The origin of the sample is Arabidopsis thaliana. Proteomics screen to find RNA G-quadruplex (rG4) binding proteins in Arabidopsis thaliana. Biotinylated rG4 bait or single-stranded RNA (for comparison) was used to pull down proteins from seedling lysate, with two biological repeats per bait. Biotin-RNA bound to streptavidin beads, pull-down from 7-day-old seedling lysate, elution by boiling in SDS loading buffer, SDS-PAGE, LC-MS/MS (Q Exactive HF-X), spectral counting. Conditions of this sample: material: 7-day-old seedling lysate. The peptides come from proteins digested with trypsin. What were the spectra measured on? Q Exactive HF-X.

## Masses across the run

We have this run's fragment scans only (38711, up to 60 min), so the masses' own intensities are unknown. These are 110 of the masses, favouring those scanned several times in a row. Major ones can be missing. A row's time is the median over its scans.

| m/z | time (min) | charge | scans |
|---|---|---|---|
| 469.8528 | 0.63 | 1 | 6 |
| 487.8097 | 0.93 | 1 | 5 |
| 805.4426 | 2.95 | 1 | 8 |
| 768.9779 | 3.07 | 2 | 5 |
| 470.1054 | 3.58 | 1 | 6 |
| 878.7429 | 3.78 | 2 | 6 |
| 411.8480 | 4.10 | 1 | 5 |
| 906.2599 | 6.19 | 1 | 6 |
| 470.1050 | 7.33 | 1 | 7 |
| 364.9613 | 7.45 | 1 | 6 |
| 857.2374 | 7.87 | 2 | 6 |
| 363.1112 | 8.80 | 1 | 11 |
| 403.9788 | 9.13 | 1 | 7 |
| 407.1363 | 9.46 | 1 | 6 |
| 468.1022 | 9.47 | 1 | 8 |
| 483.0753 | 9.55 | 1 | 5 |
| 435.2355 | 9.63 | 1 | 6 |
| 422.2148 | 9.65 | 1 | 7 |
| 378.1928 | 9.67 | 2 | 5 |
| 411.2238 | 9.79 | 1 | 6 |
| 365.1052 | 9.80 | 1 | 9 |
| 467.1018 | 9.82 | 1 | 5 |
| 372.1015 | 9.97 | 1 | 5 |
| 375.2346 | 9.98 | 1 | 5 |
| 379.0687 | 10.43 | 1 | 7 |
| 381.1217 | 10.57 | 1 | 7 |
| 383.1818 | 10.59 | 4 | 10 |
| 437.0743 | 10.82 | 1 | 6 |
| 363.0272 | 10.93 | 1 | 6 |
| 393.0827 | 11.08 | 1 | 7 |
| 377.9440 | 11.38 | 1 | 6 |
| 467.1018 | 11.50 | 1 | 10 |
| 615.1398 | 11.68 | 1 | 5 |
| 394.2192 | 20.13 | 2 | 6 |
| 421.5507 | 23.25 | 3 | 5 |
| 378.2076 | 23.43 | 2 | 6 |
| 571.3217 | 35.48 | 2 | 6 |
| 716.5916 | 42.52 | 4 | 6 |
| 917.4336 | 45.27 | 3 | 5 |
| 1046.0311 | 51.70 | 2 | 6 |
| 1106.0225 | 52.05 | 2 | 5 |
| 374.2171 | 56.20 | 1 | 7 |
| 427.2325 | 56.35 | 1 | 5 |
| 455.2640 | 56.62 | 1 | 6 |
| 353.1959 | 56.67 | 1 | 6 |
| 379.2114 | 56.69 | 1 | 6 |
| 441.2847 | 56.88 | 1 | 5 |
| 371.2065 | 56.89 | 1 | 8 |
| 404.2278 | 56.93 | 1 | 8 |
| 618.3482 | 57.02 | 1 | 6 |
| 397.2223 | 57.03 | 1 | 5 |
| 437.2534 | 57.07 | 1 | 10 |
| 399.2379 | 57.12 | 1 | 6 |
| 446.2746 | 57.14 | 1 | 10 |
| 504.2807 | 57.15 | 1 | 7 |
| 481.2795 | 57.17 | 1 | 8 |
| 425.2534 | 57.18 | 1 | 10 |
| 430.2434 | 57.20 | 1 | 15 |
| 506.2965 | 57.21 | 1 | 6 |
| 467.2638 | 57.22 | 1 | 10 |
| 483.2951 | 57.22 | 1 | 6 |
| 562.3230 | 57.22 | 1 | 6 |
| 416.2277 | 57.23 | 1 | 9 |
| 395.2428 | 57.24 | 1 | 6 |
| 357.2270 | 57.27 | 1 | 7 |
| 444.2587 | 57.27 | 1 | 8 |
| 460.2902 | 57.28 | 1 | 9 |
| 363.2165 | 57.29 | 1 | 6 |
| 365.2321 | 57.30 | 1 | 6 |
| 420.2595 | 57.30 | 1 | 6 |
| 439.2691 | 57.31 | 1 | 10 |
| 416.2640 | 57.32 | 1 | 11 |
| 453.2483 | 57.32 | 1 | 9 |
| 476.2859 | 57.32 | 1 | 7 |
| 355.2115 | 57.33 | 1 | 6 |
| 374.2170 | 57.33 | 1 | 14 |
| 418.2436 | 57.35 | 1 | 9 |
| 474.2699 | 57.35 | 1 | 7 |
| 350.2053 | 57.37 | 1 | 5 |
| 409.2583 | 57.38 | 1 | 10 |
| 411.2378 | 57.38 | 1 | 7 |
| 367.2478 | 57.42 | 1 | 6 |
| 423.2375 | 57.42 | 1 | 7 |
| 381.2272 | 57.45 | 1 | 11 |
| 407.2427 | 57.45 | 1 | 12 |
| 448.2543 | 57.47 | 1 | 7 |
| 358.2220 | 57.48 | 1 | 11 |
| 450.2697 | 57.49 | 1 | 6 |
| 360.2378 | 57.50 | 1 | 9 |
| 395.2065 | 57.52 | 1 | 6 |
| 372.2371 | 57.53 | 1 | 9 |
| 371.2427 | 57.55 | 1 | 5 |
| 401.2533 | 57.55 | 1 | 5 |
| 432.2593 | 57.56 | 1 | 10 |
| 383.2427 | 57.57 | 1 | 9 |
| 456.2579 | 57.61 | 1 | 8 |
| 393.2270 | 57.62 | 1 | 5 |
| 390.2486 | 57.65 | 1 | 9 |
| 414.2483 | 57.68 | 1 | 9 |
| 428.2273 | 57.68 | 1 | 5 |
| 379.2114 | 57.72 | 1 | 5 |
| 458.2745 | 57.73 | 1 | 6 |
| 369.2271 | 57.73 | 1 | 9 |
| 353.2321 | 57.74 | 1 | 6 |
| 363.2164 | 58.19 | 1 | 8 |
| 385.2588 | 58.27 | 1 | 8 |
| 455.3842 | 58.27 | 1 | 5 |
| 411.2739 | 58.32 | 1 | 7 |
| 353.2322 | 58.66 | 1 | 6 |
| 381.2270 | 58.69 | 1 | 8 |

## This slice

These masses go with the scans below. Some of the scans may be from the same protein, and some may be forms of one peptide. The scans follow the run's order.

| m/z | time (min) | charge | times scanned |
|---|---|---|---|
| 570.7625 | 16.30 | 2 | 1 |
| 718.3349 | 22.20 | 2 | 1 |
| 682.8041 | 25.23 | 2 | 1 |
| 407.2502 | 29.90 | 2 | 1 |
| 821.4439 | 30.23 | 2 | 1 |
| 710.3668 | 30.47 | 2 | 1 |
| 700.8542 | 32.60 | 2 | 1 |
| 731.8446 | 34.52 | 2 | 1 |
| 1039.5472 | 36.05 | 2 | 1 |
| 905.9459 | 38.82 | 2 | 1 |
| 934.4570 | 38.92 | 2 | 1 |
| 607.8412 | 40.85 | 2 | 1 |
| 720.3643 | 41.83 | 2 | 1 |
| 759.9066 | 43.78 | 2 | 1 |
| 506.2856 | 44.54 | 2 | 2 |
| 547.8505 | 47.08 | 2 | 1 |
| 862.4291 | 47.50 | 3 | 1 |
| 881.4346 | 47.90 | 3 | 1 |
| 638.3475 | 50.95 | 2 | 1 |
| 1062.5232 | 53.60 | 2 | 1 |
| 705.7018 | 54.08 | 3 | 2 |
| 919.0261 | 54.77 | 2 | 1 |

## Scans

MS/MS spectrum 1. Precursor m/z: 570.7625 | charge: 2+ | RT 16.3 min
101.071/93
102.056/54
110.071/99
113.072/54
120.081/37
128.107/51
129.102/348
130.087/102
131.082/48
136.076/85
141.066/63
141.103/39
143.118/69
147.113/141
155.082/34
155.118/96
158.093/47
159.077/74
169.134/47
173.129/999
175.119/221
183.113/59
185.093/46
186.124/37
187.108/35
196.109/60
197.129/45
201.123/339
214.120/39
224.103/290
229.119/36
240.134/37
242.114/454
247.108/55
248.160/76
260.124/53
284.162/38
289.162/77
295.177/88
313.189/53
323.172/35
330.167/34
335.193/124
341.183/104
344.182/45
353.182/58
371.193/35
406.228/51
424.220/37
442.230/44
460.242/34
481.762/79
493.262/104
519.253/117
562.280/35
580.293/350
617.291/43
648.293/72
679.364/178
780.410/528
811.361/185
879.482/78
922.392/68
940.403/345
Likeliest peptide: TVEYETENR [99%]
Marked peaks: 173.129 -> a2, 940.403 -> y7, 201.123 -> b2, 175.119 -> y1, 811.361 -> y6, 519.253 -> y4, 136.076 -> immonium Y, 289.162 -> y2, 648.293 -> y5, 922.392 -> y7-H2O, 183.113 -> b2-H2O, 102.056 -> immonium E, 158.093 -> y1-NH3, 330.167 -> b3

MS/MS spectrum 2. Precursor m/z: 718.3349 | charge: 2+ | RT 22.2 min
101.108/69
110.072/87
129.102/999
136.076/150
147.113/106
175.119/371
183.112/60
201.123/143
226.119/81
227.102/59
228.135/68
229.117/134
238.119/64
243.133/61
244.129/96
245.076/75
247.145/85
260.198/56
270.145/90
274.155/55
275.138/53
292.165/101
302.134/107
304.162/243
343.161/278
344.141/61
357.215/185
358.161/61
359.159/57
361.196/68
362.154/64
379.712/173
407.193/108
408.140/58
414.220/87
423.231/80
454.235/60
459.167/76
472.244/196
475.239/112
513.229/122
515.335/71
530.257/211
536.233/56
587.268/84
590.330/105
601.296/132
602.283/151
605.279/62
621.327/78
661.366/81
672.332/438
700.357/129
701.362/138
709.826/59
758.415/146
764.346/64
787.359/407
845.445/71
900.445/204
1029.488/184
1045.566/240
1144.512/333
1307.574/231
Likeliest peptide: KYDEIDAAPEER [90%]
Marked peaks: 672.332 -> y6, 787.359 -> y7, 175.119 -> y1, 1144.512 -> y10, 304.162 -> y2, 1307.574 -> y11, 530.257 -> y4, 900.445 -> y8, 1029.488 -> y9, 136.076 -> immonium Y, 201.123 -> internal ID-CO, 229.117 -> internal ID, 601.296 -> y5, 513.229 -> y4-NH3, 407.193 -> b3, 292.165 -> b2, 245.076 -> internal DE, 101.108 -> a1, 764.346 -> b6, 243.133 -> internal EI, 358.161 -> internal DEI, 227.102 -> internal PE, 709.826 -> prec-NH3²⁺, 408.140 -> internal YDE, 536.233 -> b4, 274.155 -> b2-H2O, 275.138 -> b2-NH3

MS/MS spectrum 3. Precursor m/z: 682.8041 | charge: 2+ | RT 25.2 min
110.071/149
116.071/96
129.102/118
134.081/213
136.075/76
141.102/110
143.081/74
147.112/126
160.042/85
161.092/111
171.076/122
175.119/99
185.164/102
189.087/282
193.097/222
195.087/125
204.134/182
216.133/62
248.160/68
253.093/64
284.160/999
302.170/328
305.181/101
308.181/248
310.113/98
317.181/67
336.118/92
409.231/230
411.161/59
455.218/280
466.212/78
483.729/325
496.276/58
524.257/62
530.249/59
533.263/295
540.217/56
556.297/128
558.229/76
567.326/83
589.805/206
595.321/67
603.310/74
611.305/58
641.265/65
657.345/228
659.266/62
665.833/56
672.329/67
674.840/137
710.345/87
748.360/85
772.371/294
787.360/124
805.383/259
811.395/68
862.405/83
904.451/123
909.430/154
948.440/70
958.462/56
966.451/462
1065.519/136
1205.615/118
Likeliest peptide: (+57.02)-YDEIDAAPEER [35%]
Marked peaks: 193.097 -> a1, 787.360 -> y7, 175.119 -> y1, 336.118 -> b2, 136.075 -> immonium Y, 672.329 -> y6

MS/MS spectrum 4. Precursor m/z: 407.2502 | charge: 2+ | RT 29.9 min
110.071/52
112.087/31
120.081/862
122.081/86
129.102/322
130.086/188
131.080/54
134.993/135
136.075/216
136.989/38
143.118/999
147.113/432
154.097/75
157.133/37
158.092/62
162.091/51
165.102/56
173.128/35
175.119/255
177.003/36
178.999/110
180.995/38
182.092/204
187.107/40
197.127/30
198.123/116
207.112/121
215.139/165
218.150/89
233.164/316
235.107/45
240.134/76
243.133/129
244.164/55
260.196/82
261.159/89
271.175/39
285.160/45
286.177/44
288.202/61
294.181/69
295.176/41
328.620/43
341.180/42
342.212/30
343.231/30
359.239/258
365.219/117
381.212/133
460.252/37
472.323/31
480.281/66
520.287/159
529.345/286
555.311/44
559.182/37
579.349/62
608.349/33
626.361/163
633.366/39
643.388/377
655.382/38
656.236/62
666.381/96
Likeliest peptide: (+57.02)-LNGIALR [90%]
Marked peaks: 143.118 -> a1, 643.388 -> y6, 529.345 -> y5, 359.239 -> y3, 175.119 -> y1, 626.361 -> y6-NH3, 158.092 -> y1-NH3, 288.202 -> y2, 271.175 -> y2-NH3, 472.323 -> y4, 112.087 -> immonium R-NH3, 342.212 -> y3-NH3

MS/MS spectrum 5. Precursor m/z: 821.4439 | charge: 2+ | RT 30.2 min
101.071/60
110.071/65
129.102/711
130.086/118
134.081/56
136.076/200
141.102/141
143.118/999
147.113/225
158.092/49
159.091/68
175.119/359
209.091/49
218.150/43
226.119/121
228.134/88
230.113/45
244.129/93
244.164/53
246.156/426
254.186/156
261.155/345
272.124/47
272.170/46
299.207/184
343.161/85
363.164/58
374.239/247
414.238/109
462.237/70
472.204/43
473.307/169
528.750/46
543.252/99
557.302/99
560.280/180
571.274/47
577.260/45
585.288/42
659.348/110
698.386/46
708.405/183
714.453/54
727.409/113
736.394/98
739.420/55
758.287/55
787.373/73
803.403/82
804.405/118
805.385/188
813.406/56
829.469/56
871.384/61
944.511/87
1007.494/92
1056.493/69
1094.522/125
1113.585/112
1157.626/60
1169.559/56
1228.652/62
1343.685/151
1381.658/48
Likeliest peptide: (+57.02)-LKDANVDDQIVLNK [80%]
Marked peaks: 143.118 -> a1, 129.102 -> y1-H2O, 261.155 -> y2, 374.239 -> y3, 147.113 -> y1, 299.207 -> b2, 473.307 -> y4, 1343.685 -> y12, 130.086 -> y1-NH3, 414.238 -> b3, 736.394 -> y13²⁺, 244.129 -> y2-NH3, 228.134 -> internal LN, 944.511 -> y8, 1056.493 -> b9, 1228.652 -> y11, 1157.626 -> y10, 101.071 -> immonium Q, 813.406 -> b7, 829.469 -> y7, 1169.559 -> b10, 714.453 -> y6, 698.386 -> b6, 528.750 -> b9²⁺, 472.204 -> internal DDQI, 585.288 -> b10²⁺

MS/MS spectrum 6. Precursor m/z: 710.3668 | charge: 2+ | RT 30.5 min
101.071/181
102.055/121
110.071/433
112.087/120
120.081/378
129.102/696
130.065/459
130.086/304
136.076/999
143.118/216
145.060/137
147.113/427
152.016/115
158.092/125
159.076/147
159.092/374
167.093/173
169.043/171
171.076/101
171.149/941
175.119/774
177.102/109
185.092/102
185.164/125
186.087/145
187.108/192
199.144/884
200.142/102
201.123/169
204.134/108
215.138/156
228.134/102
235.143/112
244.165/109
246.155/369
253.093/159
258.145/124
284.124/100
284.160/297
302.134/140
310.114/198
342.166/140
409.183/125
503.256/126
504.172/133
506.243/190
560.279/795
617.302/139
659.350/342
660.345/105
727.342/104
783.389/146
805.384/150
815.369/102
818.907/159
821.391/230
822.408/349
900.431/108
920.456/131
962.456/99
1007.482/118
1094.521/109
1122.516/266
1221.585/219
Likeliest peptide: VVVSDVSEVTEEK [99%]
Marked peaks: 171.149 -> a2, 199.144 -> b2, 129.102 -> y1-H2O, 147.113 -> y1, 130.086 -> y1-NH3, 1122.516 -> y10, 821.391 -> y7, 1221.585 -> y11, 506.243 -> y4, 302.134 -> internal VSD, 920.456 -> y8, 258.145 -> y2-H2O, 102.055 -> immonium E, 284.124 -> internal VSD-H2O

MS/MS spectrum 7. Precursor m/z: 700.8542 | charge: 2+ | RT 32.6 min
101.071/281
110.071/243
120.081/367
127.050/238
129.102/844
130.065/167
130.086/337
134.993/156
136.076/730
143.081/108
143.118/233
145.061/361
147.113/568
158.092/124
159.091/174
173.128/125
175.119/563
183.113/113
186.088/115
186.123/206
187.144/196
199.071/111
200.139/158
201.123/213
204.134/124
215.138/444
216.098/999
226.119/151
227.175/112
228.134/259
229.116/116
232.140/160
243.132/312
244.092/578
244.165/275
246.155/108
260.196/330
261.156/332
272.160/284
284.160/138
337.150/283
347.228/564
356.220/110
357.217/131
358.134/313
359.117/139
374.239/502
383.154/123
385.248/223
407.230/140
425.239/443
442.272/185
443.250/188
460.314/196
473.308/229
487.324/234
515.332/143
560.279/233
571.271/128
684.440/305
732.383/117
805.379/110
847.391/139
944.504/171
Likeliest peptide: (+57.02)-DANVDDQIVLNK [60%]; or D(+57.02)ANVDDQIVLNK [10%]
The doubt is over which residue is modified.
Marked peaks (best match): 216.098 -> a2, 129.102 -> y1-H2O, 244.092 -> b2, 147.113 -> y1, 374.239 -> y3, 145.061 -> a1, 130.086 -> y1-NH3, 261.156 -> y2, 358.134 -> b3, 101.071 -> immonium Q, 473.308 -> y4, 944.504 -> y8, 359.117 -> internal DDQ, 357.217 -> y3-NH3

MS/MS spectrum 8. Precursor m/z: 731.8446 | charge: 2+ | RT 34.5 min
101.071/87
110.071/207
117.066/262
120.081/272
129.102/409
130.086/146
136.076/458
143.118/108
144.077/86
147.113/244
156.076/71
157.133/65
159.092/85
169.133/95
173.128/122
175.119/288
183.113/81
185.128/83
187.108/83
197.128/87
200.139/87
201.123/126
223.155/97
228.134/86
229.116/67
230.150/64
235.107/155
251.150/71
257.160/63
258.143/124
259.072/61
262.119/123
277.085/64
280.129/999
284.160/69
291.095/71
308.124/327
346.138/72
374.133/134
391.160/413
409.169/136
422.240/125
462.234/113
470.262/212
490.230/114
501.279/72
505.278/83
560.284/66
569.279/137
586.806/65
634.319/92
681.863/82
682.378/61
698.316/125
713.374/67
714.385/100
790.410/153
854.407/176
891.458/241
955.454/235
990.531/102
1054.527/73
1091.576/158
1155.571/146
Likeliest peptide: (+57.02)-SYTVTGVEM(+15.99)FQK [35%]
Marked peaks: 280.129 -> a2, 136.076 -> immonium Y, 391.160 -> b3-H2O, 129.102 -> y1-H2O, 308.124 -> b2, 120.081 -> immonium F, 117.066 -> a1, 147.113 -> y1, 891.458 -> y8-CH4SO, 955.454 -> y8, 854.407 -> y7, 1091.576 -> y10-CH4SO, 790.410 -> y7-CH4SO, 130.086 -> y1-NH3, 1155.571 -> y10, 569.279 -> y4, 409.169 -> b3, 201.123 -> internal TV, 698.316 -> y5, 422.240 -> y3, 258.143 -> y2-NH3, 173.128 -> internal TV-CO, 490.230 -> b4-H2O, 990.531 -> y9-CH4SO, 634.319 -> y5-CH4SO, 101.071 -> immonium Q, 505.278 -> y4-CH4SO, 183.113 -> internal TV-H2O, 1054.527 -> y9, 229.116 -> internal VE, 277.085 -> internal EM(+15.99), 257.160 -> y2-H2O, 259.072 -> internal EM(+15.99)-H2O

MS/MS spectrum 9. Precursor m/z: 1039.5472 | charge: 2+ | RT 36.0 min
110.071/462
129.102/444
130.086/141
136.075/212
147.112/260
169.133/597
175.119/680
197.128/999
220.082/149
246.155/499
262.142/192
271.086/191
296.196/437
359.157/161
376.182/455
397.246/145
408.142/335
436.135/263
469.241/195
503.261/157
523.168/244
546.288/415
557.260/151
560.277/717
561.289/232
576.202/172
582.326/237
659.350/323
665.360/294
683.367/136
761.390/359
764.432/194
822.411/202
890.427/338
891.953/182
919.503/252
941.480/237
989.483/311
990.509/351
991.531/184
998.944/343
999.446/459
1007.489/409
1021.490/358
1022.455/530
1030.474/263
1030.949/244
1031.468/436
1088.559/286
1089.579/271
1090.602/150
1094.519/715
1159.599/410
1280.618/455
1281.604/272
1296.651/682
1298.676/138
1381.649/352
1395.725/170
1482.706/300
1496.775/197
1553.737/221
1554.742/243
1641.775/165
Likeliest peptide: PVVTNATVHAVVESQGLNDK [99%]
Marked peaks: 197.128 -> b2, 1296.651 -> y12, 169.133 -> a2, 110.071 -> immonium H, 376.182 -> y3, 129.102 -> y1-H2O, 296.196 -> b3, 546.288 -> y5, 1159.599 -> y11, 761.390 -> y7, 890.427 -> y8, 659.350 -> b13²⁺, 989.483 -> y9, 665.360 -> b7-H2O, 1088.559 -> y10, 147.112 -> y1, 919.503 -> b9, 941.480 -> y18²⁺, 582.326 -> b6, 1496.775 -> y14, 764.432 -> b8-H2O, 262.142 -> y2, 891.953 -> y17²⁺, 1395.725 -> y13, 359.157 -> y3-NH3, 397.246 -> b4, 130.086 -> y1-NH3, 683.367 -> b7

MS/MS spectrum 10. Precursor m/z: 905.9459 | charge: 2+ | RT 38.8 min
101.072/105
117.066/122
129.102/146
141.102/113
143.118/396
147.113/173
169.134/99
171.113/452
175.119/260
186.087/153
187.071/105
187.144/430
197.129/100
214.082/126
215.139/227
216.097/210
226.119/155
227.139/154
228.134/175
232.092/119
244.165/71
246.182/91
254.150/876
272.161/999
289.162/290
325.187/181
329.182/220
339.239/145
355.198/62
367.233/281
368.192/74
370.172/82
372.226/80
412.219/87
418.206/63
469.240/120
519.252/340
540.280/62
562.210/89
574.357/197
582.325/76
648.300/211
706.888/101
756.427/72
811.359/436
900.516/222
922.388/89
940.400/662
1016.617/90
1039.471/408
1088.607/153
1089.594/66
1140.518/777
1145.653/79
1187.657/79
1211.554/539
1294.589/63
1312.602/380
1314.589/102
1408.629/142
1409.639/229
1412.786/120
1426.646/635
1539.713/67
Against scan 1, the neutral mass is about 670.37 Da heavier. Recurring here: scan 1's y1, y2, y4, y5, y6 and y7.
Likeliest peptide: GITINTATVEYETENR [99%]
Marked peaks: 272.161 -> b3, 254.150 -> b3-H2O, 1140.518 -> y9, 940.400 -> y7, 1426.646 -> y12, 1211.554 -> y10, 171.113 -> b2, 811.359 -> y6, 187.144 -> internal IT-CO, 1039.471 -> y8, 143.118 -> a2, 1312.602 -> y11, 519.252 -> y4, 289.162 -> y2, 367.233 -> b4-H2O, 175.119 -> y1, 1409.639 -> y12-H2O+i, 215.139 -> internal IT, 329.182 -> internal TIN, 648.300 -> y5, 216.097 -> internal NT, 228.134 -> internal IN, 1408.629 -> y12-H2O, 197.129 -> internal IT-H2O, 922.388 -> y7-H2O, 582.325 -> b6-H2O, 244.165 -> a3, 418.206 -> y3, 1294.589 -> y11-H2O

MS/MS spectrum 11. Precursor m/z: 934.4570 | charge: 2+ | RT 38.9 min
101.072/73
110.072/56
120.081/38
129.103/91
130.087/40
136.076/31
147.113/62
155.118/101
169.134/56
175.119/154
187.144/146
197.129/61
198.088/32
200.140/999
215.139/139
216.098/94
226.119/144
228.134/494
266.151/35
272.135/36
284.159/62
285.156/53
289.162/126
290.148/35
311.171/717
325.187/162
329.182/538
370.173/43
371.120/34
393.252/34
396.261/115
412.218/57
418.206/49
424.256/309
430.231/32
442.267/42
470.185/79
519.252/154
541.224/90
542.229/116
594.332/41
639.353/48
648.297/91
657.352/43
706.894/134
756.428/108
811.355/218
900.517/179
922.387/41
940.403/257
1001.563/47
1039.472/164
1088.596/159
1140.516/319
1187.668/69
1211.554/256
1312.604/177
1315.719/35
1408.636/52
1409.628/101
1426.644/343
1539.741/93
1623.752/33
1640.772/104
Against scan 10, this peptide measures about 57.02 Da heavier. The peaks in common include that scan's y5, y6, y7, y8, y9, y10, y11 and y12. Moved by the same mass: scan 10's b2 to 228.134, b3 to 329.182.
Likeliest peptide: (+57.02)-GITINTATVEYETENR [70%]
Marked peaks: 200.140 -> a2, 311.171 -> b3-H2O, 329.182 -> b3, 228.134 -> b2, 1426.644 -> y12, 1140.516 -> y9, 424.256 -> b4-H2O, 940.403 -> y7, 1211.554 -> y10, 811.355 -> y6, 1312.604 -> y11, 1039.472 -> y8, 519.252 -> y4, 175.119 -> y1, 187.144 -> internal IT-CO, 215.139 -> internal IT, 289.162 -> y2, 1640.772 -> y14, 1409.628 -> y12-NH3, 216.098 -> internal NT, 1539.741 -> y13, 648.297 -> y5, 197.129 -> internal IT-H2O, 1408.636 -> y12-H2O, 418.206 -> y3, 639.353 -> b6-H2O, 657.352 -> b6, 442.267 -> b4, 922.387 -> y7-H2O, 272.135 -> y2-NH3, 1623.752 -> y14-NH3, 430.231 -> internal TINT, 198.088 -> internal NT-H2O, 136.076 -> immonium Y

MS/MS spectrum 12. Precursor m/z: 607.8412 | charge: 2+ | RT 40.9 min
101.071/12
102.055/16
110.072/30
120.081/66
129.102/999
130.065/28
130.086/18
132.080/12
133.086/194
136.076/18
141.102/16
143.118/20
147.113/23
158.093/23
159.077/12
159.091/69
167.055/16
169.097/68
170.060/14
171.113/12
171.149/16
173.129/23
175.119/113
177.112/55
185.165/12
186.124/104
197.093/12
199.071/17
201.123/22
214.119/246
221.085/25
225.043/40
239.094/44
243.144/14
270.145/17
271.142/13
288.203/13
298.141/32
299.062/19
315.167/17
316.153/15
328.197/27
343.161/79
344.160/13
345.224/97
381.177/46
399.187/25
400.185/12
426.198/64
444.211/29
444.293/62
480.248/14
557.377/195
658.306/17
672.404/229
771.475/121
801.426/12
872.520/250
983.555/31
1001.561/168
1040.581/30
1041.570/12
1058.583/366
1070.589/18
Likeliest peptide: (+57.02)-VGETVDLVGLR [75%]
Marked peaks: 129.102 -> a1, 1058.583 -> y10, 872.520 -> y8, 214.119 -> b2, 672.404 -> y6, 557.377 -> y5, 1001.561 -> y9, 771.475 -> y7, 175.119 -> y1, 186.124 -> a2, 345.224 -> y3, 343.161 -> b3, 426.198 -> b4-H2O, 444.293 -> y4, 298.141 -> internal TVD-H2O, 983.555 -> y9-H2O, 444.211 -> b4, 328.197 -> y3-NH3, 173.129 -> internal TV-CO, 158.093 -> y1-NH3, 201.123 -> internal TV, 143.118 -> internal GL-CO, 315.167 -> a3, 658.306 -> b6, 102.055 -> immonium E, 316.153 -> internal TVD, 288.203 -> y2, 171.113 -> internal GL

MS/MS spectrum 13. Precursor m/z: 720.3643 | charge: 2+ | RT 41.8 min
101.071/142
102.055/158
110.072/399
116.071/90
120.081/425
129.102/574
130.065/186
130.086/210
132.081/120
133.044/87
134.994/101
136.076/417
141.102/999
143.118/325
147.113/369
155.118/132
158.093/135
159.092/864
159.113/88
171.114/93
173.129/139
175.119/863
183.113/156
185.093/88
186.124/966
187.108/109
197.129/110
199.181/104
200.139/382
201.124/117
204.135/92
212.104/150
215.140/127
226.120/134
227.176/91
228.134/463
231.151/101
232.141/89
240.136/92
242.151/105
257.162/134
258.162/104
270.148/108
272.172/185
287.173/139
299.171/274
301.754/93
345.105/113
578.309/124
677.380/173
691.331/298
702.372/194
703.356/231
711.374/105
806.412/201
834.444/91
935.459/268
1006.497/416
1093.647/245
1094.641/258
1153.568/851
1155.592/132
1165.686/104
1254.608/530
Likeliest peptide: K(+57.02)TFAEEVNAAFR [55%]; or (+57.02)-KTFAEEVNAAFR [35%]
The doubt is over which residue is modified.
Marked peaks (best match): 175.119 -> y1, 1153.568 -> y10, 1254.608 -> y11, 120.081 -> immonium F, 1006.497 -> y9, 935.459 -> y8, 806.412 -> y7, 677.380 -> y6, 102.055 -> immonium E, 287.173 -> b2, 158.093 -> y1-NH3, 578.309 -> y5, 270.148 -> b2-NH3, 711.374 -> prec-H2O²⁺

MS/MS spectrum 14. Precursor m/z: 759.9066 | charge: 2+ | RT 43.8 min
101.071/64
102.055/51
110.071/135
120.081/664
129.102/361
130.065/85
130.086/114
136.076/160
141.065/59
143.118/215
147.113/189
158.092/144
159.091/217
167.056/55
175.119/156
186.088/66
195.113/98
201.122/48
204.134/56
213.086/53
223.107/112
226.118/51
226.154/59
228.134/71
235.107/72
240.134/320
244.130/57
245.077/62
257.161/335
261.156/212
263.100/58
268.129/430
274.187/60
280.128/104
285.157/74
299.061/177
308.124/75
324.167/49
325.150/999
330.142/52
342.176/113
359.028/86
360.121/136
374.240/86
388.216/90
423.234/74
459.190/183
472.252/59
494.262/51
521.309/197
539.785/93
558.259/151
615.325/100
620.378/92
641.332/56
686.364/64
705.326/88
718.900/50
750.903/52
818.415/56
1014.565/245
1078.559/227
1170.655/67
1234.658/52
Likeliest peptide: (+57.02)-QVGVPDM(+15.99)VVFLNK [50%]
Marked peaks: 325.150 -> b3-NH3, 120.081 -> immonium F, 268.129 -> b2-NH3, 129.102 -> y1-H2O, 257.161 -> a2, 1014.565 -> y9-CH4SO, 1078.559 -> y9, 261.156 -> y2, 521.309 -> y4, 147.113 -> y1, 459.190 -> internal VPDM(+15.99), 558.259 -> internal PDM(+15.99)VV, 158.092 -> a1, 360.121 -> internal PDM(+15.99), 130.086 -> y1-NH3, 342.176 -> b3, 539.785 -> y9²⁺, 620.378 -> y5, 705.326 -> internal PDM(+15.99)VVF, 374.240 -> y3, 423.234 -> b4-H2O, 285.157 -> b2, 228.134 -> internal LN, 1170.655 -> y11-CH4SO, 186.088 -> b1, 101.071 -> immonium Q, 244.130 -> y2-NH3, 213.086 -> internal PD, 750.903 -> prec-H2O²⁺, 1234.658 -> y11, 324.167 -> b3-H2O

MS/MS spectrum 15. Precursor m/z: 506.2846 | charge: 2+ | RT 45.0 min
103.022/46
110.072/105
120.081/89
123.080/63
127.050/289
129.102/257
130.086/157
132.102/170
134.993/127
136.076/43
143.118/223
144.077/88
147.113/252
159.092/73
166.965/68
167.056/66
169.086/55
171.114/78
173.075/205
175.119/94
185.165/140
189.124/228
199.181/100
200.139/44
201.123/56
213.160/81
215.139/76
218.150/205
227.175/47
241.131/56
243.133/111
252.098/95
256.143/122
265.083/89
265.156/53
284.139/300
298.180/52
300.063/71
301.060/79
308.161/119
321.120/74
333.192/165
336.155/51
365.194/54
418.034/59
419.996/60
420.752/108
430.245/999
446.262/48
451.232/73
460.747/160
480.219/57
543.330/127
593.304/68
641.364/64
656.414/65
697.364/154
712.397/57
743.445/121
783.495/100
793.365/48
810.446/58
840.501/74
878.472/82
Likeliest peptide: (+57.02)-NPSLLPWK [85%]
Marked peaks: 430.245 -> y3, 129.102 -> y1-H2O, 147.113 -> y1, 333.192 -> y2, 130.086 -> y1-NH3, 543.330 -> y4, 743.445 -> y6, 420.752 -> y7²⁺, 252.098 -> b2-NH3, 144.077 -> a1, 840.501 -> y7, 159.092 -> immonium W, 451.232 -> b4-H2O, 656.414 -> y5, 241.131 -> a2

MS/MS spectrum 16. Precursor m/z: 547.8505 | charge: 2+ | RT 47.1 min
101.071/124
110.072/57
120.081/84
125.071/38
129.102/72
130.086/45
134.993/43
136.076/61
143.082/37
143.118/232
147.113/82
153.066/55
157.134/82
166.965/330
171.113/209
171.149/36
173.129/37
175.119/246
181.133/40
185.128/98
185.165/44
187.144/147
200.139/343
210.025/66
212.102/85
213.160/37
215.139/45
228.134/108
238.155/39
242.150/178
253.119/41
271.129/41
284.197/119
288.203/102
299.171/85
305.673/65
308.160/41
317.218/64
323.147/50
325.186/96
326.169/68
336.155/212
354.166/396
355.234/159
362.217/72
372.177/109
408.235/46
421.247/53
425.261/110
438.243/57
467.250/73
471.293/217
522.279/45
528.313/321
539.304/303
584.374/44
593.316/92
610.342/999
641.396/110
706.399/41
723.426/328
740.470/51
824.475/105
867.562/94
Likeliest peptide: not identified

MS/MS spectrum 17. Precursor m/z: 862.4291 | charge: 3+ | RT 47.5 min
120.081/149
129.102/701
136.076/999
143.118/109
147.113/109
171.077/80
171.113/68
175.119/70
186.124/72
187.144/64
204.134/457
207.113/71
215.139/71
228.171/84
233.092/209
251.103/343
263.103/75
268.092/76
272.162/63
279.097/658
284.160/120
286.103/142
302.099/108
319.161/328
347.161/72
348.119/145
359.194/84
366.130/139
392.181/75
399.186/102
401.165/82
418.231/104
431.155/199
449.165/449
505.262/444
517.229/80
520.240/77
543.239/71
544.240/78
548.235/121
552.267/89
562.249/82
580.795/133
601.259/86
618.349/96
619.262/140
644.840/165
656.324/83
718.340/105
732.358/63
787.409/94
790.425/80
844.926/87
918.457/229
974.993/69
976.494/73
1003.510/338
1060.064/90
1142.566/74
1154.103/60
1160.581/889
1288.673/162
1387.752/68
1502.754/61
Likeliest peptide: YDSTLGIFDADVKPSGETAISVDGK [99%]
Marked peaks: 136.076 -> immonium Y, 1160.581 -> y12, 129.102 -> y1-H2O, 279.097 -> b2, 204.134 -> y2, 449.165 -> b4-H2O, 505.262 -> y5, 251.103 -> a2, 1003.510 -> y20²⁺, 319.161 -> y3, 918.457 -> y18²⁺, 644.840 -> y13²⁺, 1288.673 -> y13, 120.081 -> immonium F, 348.119 -> b3-H2O, 366.130 -> b3, 580.795 -> y12²⁺, 143.118 -> internal LG-CO, 147.113 -> y1, 302.099 -> internal DAD, 418.231 -> y4, 618.349 -> y6, 787.409 -> y16²⁺, 844.926 -> y17²⁺, 359.194 -> internal STLG, 228.171 -> internal VK, 401.165 -> internal DADV, 562.249 -> b5-H2O, 790.425 -> y8, 263.103 -> internal FD, 1142.566 -> y12-H2O, 976.494 -> y10, 186.124 -> y2-H2O, 215.139 -> internal TL, 543.239 -> internal PSGETA, 974.993 -> y19²⁺, 171.113 -> internal LG, 1387.752 -> y14, 187.144 -> internal TL-CO, 732.358 -> b7-H2O, 272.162 -> internal TLG, 1502.754 -> y15, 1154.103 -> y23²⁺

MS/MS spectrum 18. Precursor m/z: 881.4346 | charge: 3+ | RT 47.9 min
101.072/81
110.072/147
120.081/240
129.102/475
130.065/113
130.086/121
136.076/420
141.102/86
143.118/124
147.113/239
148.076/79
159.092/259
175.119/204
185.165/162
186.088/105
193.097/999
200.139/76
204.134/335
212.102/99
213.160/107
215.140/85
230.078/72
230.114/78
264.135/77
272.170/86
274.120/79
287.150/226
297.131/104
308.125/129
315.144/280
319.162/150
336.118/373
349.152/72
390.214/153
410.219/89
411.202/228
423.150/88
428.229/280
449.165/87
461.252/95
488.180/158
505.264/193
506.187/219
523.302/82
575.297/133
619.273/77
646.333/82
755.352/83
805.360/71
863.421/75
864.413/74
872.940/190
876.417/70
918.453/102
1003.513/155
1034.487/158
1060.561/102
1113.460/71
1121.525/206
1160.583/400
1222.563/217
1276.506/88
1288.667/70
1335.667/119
Likeliest peptide: (+57.02)-YDSTLGIFDADVKPSGETAISVDGK [35%]
Marked peaks: 193.097 -> a1, 129.102 -> y1-H2O, 136.076 -> immonium Y, 1160.583 -> y12, 336.118 -> b2, 204.134 -> y2, 120.081 -> immonium F, 147.113 -> y1, 506.187 -> b4-H2O, 505.264 -> y5, 1003.513 -> y20²⁺, 319.162 -> y3, 308.125 -> a2, 130.086 -> y1-NH3, 918.453 -> y18²⁺, 423.150 -> b3, 449.165 -> internal FDAD, 215.140 -> internal TL, 619.273 -> b5-H2O, 1288.667 -> y13

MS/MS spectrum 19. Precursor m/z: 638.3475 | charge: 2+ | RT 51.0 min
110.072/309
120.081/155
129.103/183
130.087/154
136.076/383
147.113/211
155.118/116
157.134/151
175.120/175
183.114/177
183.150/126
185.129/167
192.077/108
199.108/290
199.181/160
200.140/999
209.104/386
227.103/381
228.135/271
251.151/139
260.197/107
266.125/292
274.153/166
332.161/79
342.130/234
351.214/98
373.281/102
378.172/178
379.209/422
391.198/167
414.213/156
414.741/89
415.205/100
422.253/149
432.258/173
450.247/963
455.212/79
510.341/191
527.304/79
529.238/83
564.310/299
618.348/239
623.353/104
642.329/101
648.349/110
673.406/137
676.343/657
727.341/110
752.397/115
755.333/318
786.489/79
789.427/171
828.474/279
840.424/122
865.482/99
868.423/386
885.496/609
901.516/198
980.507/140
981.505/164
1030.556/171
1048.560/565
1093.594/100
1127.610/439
Likeliest peptide: NLYGPIWGLSR [99%]
Marked peaks: 200.140 -> a2, 885.496 -> y8, 1048.560 -> y9, 136.076 -> immonium Y, 828.474 -> y7, 228.135 -> b2, 175.120 -> y1, 432.258 -> y4, 1030.556 -> y9-H2O, 391.198 -> b3, 414.741 -> y7²⁺
Likely interfering peptide: AHGLAPEIPEDLYHLIK (3+), giving 147.113 -> y1, 209.104 -> b2, 260.197 -> y2, 266.125 -> b3, 373.281 -> y3, 379.209 -> b4, 450.247 -> b5, 510.341 -> y4, 673.406 -> y5, 676.343 -> b7, 786.489 -> y6, 789.427 -> b8, 901.516 -> y7, 1127.610 -> y9

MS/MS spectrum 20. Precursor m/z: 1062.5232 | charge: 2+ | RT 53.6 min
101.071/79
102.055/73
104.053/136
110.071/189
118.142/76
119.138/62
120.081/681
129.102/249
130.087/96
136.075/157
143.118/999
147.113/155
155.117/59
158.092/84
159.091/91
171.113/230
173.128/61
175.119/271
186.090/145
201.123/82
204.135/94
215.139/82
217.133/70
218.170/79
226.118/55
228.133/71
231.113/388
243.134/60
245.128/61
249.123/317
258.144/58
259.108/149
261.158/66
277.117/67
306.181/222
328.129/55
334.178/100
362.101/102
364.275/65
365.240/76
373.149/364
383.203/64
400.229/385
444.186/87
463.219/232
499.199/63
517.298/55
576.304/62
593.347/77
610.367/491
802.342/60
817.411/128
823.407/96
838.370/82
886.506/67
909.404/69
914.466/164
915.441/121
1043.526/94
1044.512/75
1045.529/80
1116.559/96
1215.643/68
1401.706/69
Likeliest peptide: (+57.02)-IYELM(+15.99)DAVDDYIPIPQR [90%]
Marked peaks: 143.118 -> a1, 610.367 -> y5, 400.229 -> y3, 175.119 -> y1, 463.219 -> b3, 171.113 -> b1, 306.181 -> a2, 136.075 -> immonium Y, 104.053 -> immonium M, 334.178 -> b2, 1116.559 -> y9, 158.092 -> y1-NH3, 838.370 -> b6, 215.139 -> internal EL-CO, 101.071 -> immonium Q, 593.347 -> y5-NH3, 102.055 -> immonium E, 909.404 -> b7, 1401.706 -> y12, 1215.643 -> y10, 886.506 -> y7, 383.203 -> y3-NH3, 576.304 -> b4, 243.134 -> internal EL, 226.118 -> internal PQ

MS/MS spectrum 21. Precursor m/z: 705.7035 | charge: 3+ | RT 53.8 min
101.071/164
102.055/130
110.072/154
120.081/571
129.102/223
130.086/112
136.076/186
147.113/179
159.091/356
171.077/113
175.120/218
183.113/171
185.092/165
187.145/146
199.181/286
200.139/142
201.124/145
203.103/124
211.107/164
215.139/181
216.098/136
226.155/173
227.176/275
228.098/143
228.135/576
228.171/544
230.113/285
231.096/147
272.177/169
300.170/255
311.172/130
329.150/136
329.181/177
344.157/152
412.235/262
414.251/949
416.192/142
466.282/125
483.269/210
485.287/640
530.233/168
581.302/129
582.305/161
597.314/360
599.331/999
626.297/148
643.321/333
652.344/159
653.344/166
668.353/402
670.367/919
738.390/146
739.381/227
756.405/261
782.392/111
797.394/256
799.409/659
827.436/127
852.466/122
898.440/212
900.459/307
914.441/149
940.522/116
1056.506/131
Likeliest peptide: LLLTHAYQLFDFADKYR as its M+1 isotope [70%]; or LLLTHAYQ(+0.98)LFDFADKYR [20%]
Either deamidation, or the instrument picked a heavier isotope.
Marked peaks (best match): 799.409 -> y6, 120.081 -> immonium F, 643.321 -> y10-NH3²⁺, 199.181 -> a2, 227.176 -> b2, 175.120 -> y1, 136.076 -> immonium Y, 653.344 -> y5+i, 101.071 -> immonium Q, 582.305 -> y4+i, 652.344 -> y5, 110.072 -> immonium H, 914.441 -> y7, 581.302 -> y4, 466.282 -> y3, 940.522 -> b8, 782.392 -> y6-NH3

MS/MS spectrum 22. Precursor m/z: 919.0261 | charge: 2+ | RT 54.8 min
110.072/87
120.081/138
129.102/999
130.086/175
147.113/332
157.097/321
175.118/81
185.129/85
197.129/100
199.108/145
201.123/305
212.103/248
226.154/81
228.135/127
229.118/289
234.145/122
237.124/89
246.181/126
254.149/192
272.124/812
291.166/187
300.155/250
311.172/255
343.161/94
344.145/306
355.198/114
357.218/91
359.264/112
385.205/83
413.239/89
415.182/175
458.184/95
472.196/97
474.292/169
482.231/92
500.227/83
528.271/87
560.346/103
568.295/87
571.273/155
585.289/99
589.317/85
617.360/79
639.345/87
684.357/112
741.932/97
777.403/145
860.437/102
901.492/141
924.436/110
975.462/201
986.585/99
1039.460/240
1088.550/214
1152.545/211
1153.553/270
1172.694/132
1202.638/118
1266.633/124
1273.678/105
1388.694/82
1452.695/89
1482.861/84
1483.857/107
Likeliest peptide: (+57.02)-VPTPNVSVVDLVVQVSK [85%]
Marked peaks: 129.102 -> a1, 147.113 -> y1, 157.097 -> b1, 311.172 -> internal PNV, 254.149 -> b2, 130.086 -> y1-NH3, 1172.694 -> y11, 234.145 -> y2, 355.198 -> b3, 1483.857 -> y14+i, 560.346 -> y5, 986.585 -> y9, 741.932 -> y14²⁺, 1482.861 -> y14, 226.154 -> a2

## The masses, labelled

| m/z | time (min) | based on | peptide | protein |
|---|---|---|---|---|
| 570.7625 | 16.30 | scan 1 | TVEYETENR | TUFA |
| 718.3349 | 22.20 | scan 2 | KYDEIDAAPEER | TUFA |
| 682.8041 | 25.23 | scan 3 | (+57.02)-YDEIDAAPEER (only a guess) | TUFA, if the peptide is right |
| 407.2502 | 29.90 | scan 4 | (+57.02)-LNGIALR | GAPA1 (or a close relative) |
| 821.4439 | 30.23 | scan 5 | (+57.02)-LKDANVDDQIVLNK (uncertain) | RPL21, if the peptide is right |
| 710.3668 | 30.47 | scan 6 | VVVSDVSEVTEEK | RPL21 |
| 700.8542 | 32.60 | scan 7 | (+57.02)-DANVDDQIVLNK (uncertain) | RPL21, if the peptide is right |
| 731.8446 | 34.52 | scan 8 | (+57.02)-SYTVTGVEM(+15.99)FQK (only a guess) | TUFA, if the peptide is right |
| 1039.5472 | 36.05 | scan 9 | PVVTNATVHAVVESQGLNDK | RPL21 |
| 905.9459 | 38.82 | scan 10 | GITINTATVEYETENR | TUFA |
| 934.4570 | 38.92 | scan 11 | (+57.02)-GITINTATVEYETENR (uncertain) | TUFA, if the peptide is right |
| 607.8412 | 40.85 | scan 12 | (+57.02)-VGETVDLVGLR (uncertain) | TUFA, if the peptide is right |
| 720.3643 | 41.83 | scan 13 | K(+57.02)TFAEEVNAAFR (site uncertain) | GAPA1 (or a close relative) |
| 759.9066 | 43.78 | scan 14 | (+57.02)-QVGVPDM(+15.99)VVFLNK (uncertain) | TUFA, if the peptide is right |
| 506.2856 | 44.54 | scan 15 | (+57.02)-NPSLLPWK | GAPA1 |
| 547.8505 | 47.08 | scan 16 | not assigned | - |
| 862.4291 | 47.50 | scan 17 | YDSTLGIFDADVKPSGETAISVDGK | GAPA1 |
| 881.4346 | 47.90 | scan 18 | (+57.02)-YDSTLGIFDADVKPSGETAISVDGK (only a guess) | GAPA1, if the peptide is right |
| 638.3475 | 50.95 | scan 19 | NLYGPIWGLSR | At1g64390 |
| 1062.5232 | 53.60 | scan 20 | (+57.02)-IYELM(+15.99)DAVDDYIPIPQR | TUFA |
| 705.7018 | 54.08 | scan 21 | LLLTHAYQLFDFADKYR as its M+1 isotope (uncertain) | At1g64390 |
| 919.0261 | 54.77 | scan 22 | (+57.02)-VPTPNVSVVDLVVQVSK | GAPA1 (or a close relative) |

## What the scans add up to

- Scans 1, 2, 10 and 20: 4 peptides of Elongation factor Tu, chloroplastic (TUFA, P17745). These scans cover residues 113-124, 127-142 and 266-282 of its 476 residues. Scans 3, 8, 11, 12 and 14 may belong here too.
- Scans 4, 13, 15, 17 and 22: 5 peptides of Glyceraldehyde-3-phosphate dehydrogenase GAPA1, chloroplastic (GAPA1, P25856). These scans cover residues 108-132, 141-148 and 288-323 of its 396 residues. 3 of the peptides could also come from a close relative. Scan 18 may belong here too.
- Scans 6 and 9: 2 peptides of Large ribosomal subunit protein bL21c (RPL21, P51412). These scans cover residues 82-94 and 152-171 of its 220 residues. Scans 5 and 7 may belong here too.
- Scans 19 and 21: 2 peptides of Endoglucanase 6 (At1g64390, Q42059). These scans cover residues 197-213 and 569-579 of its 620 residues.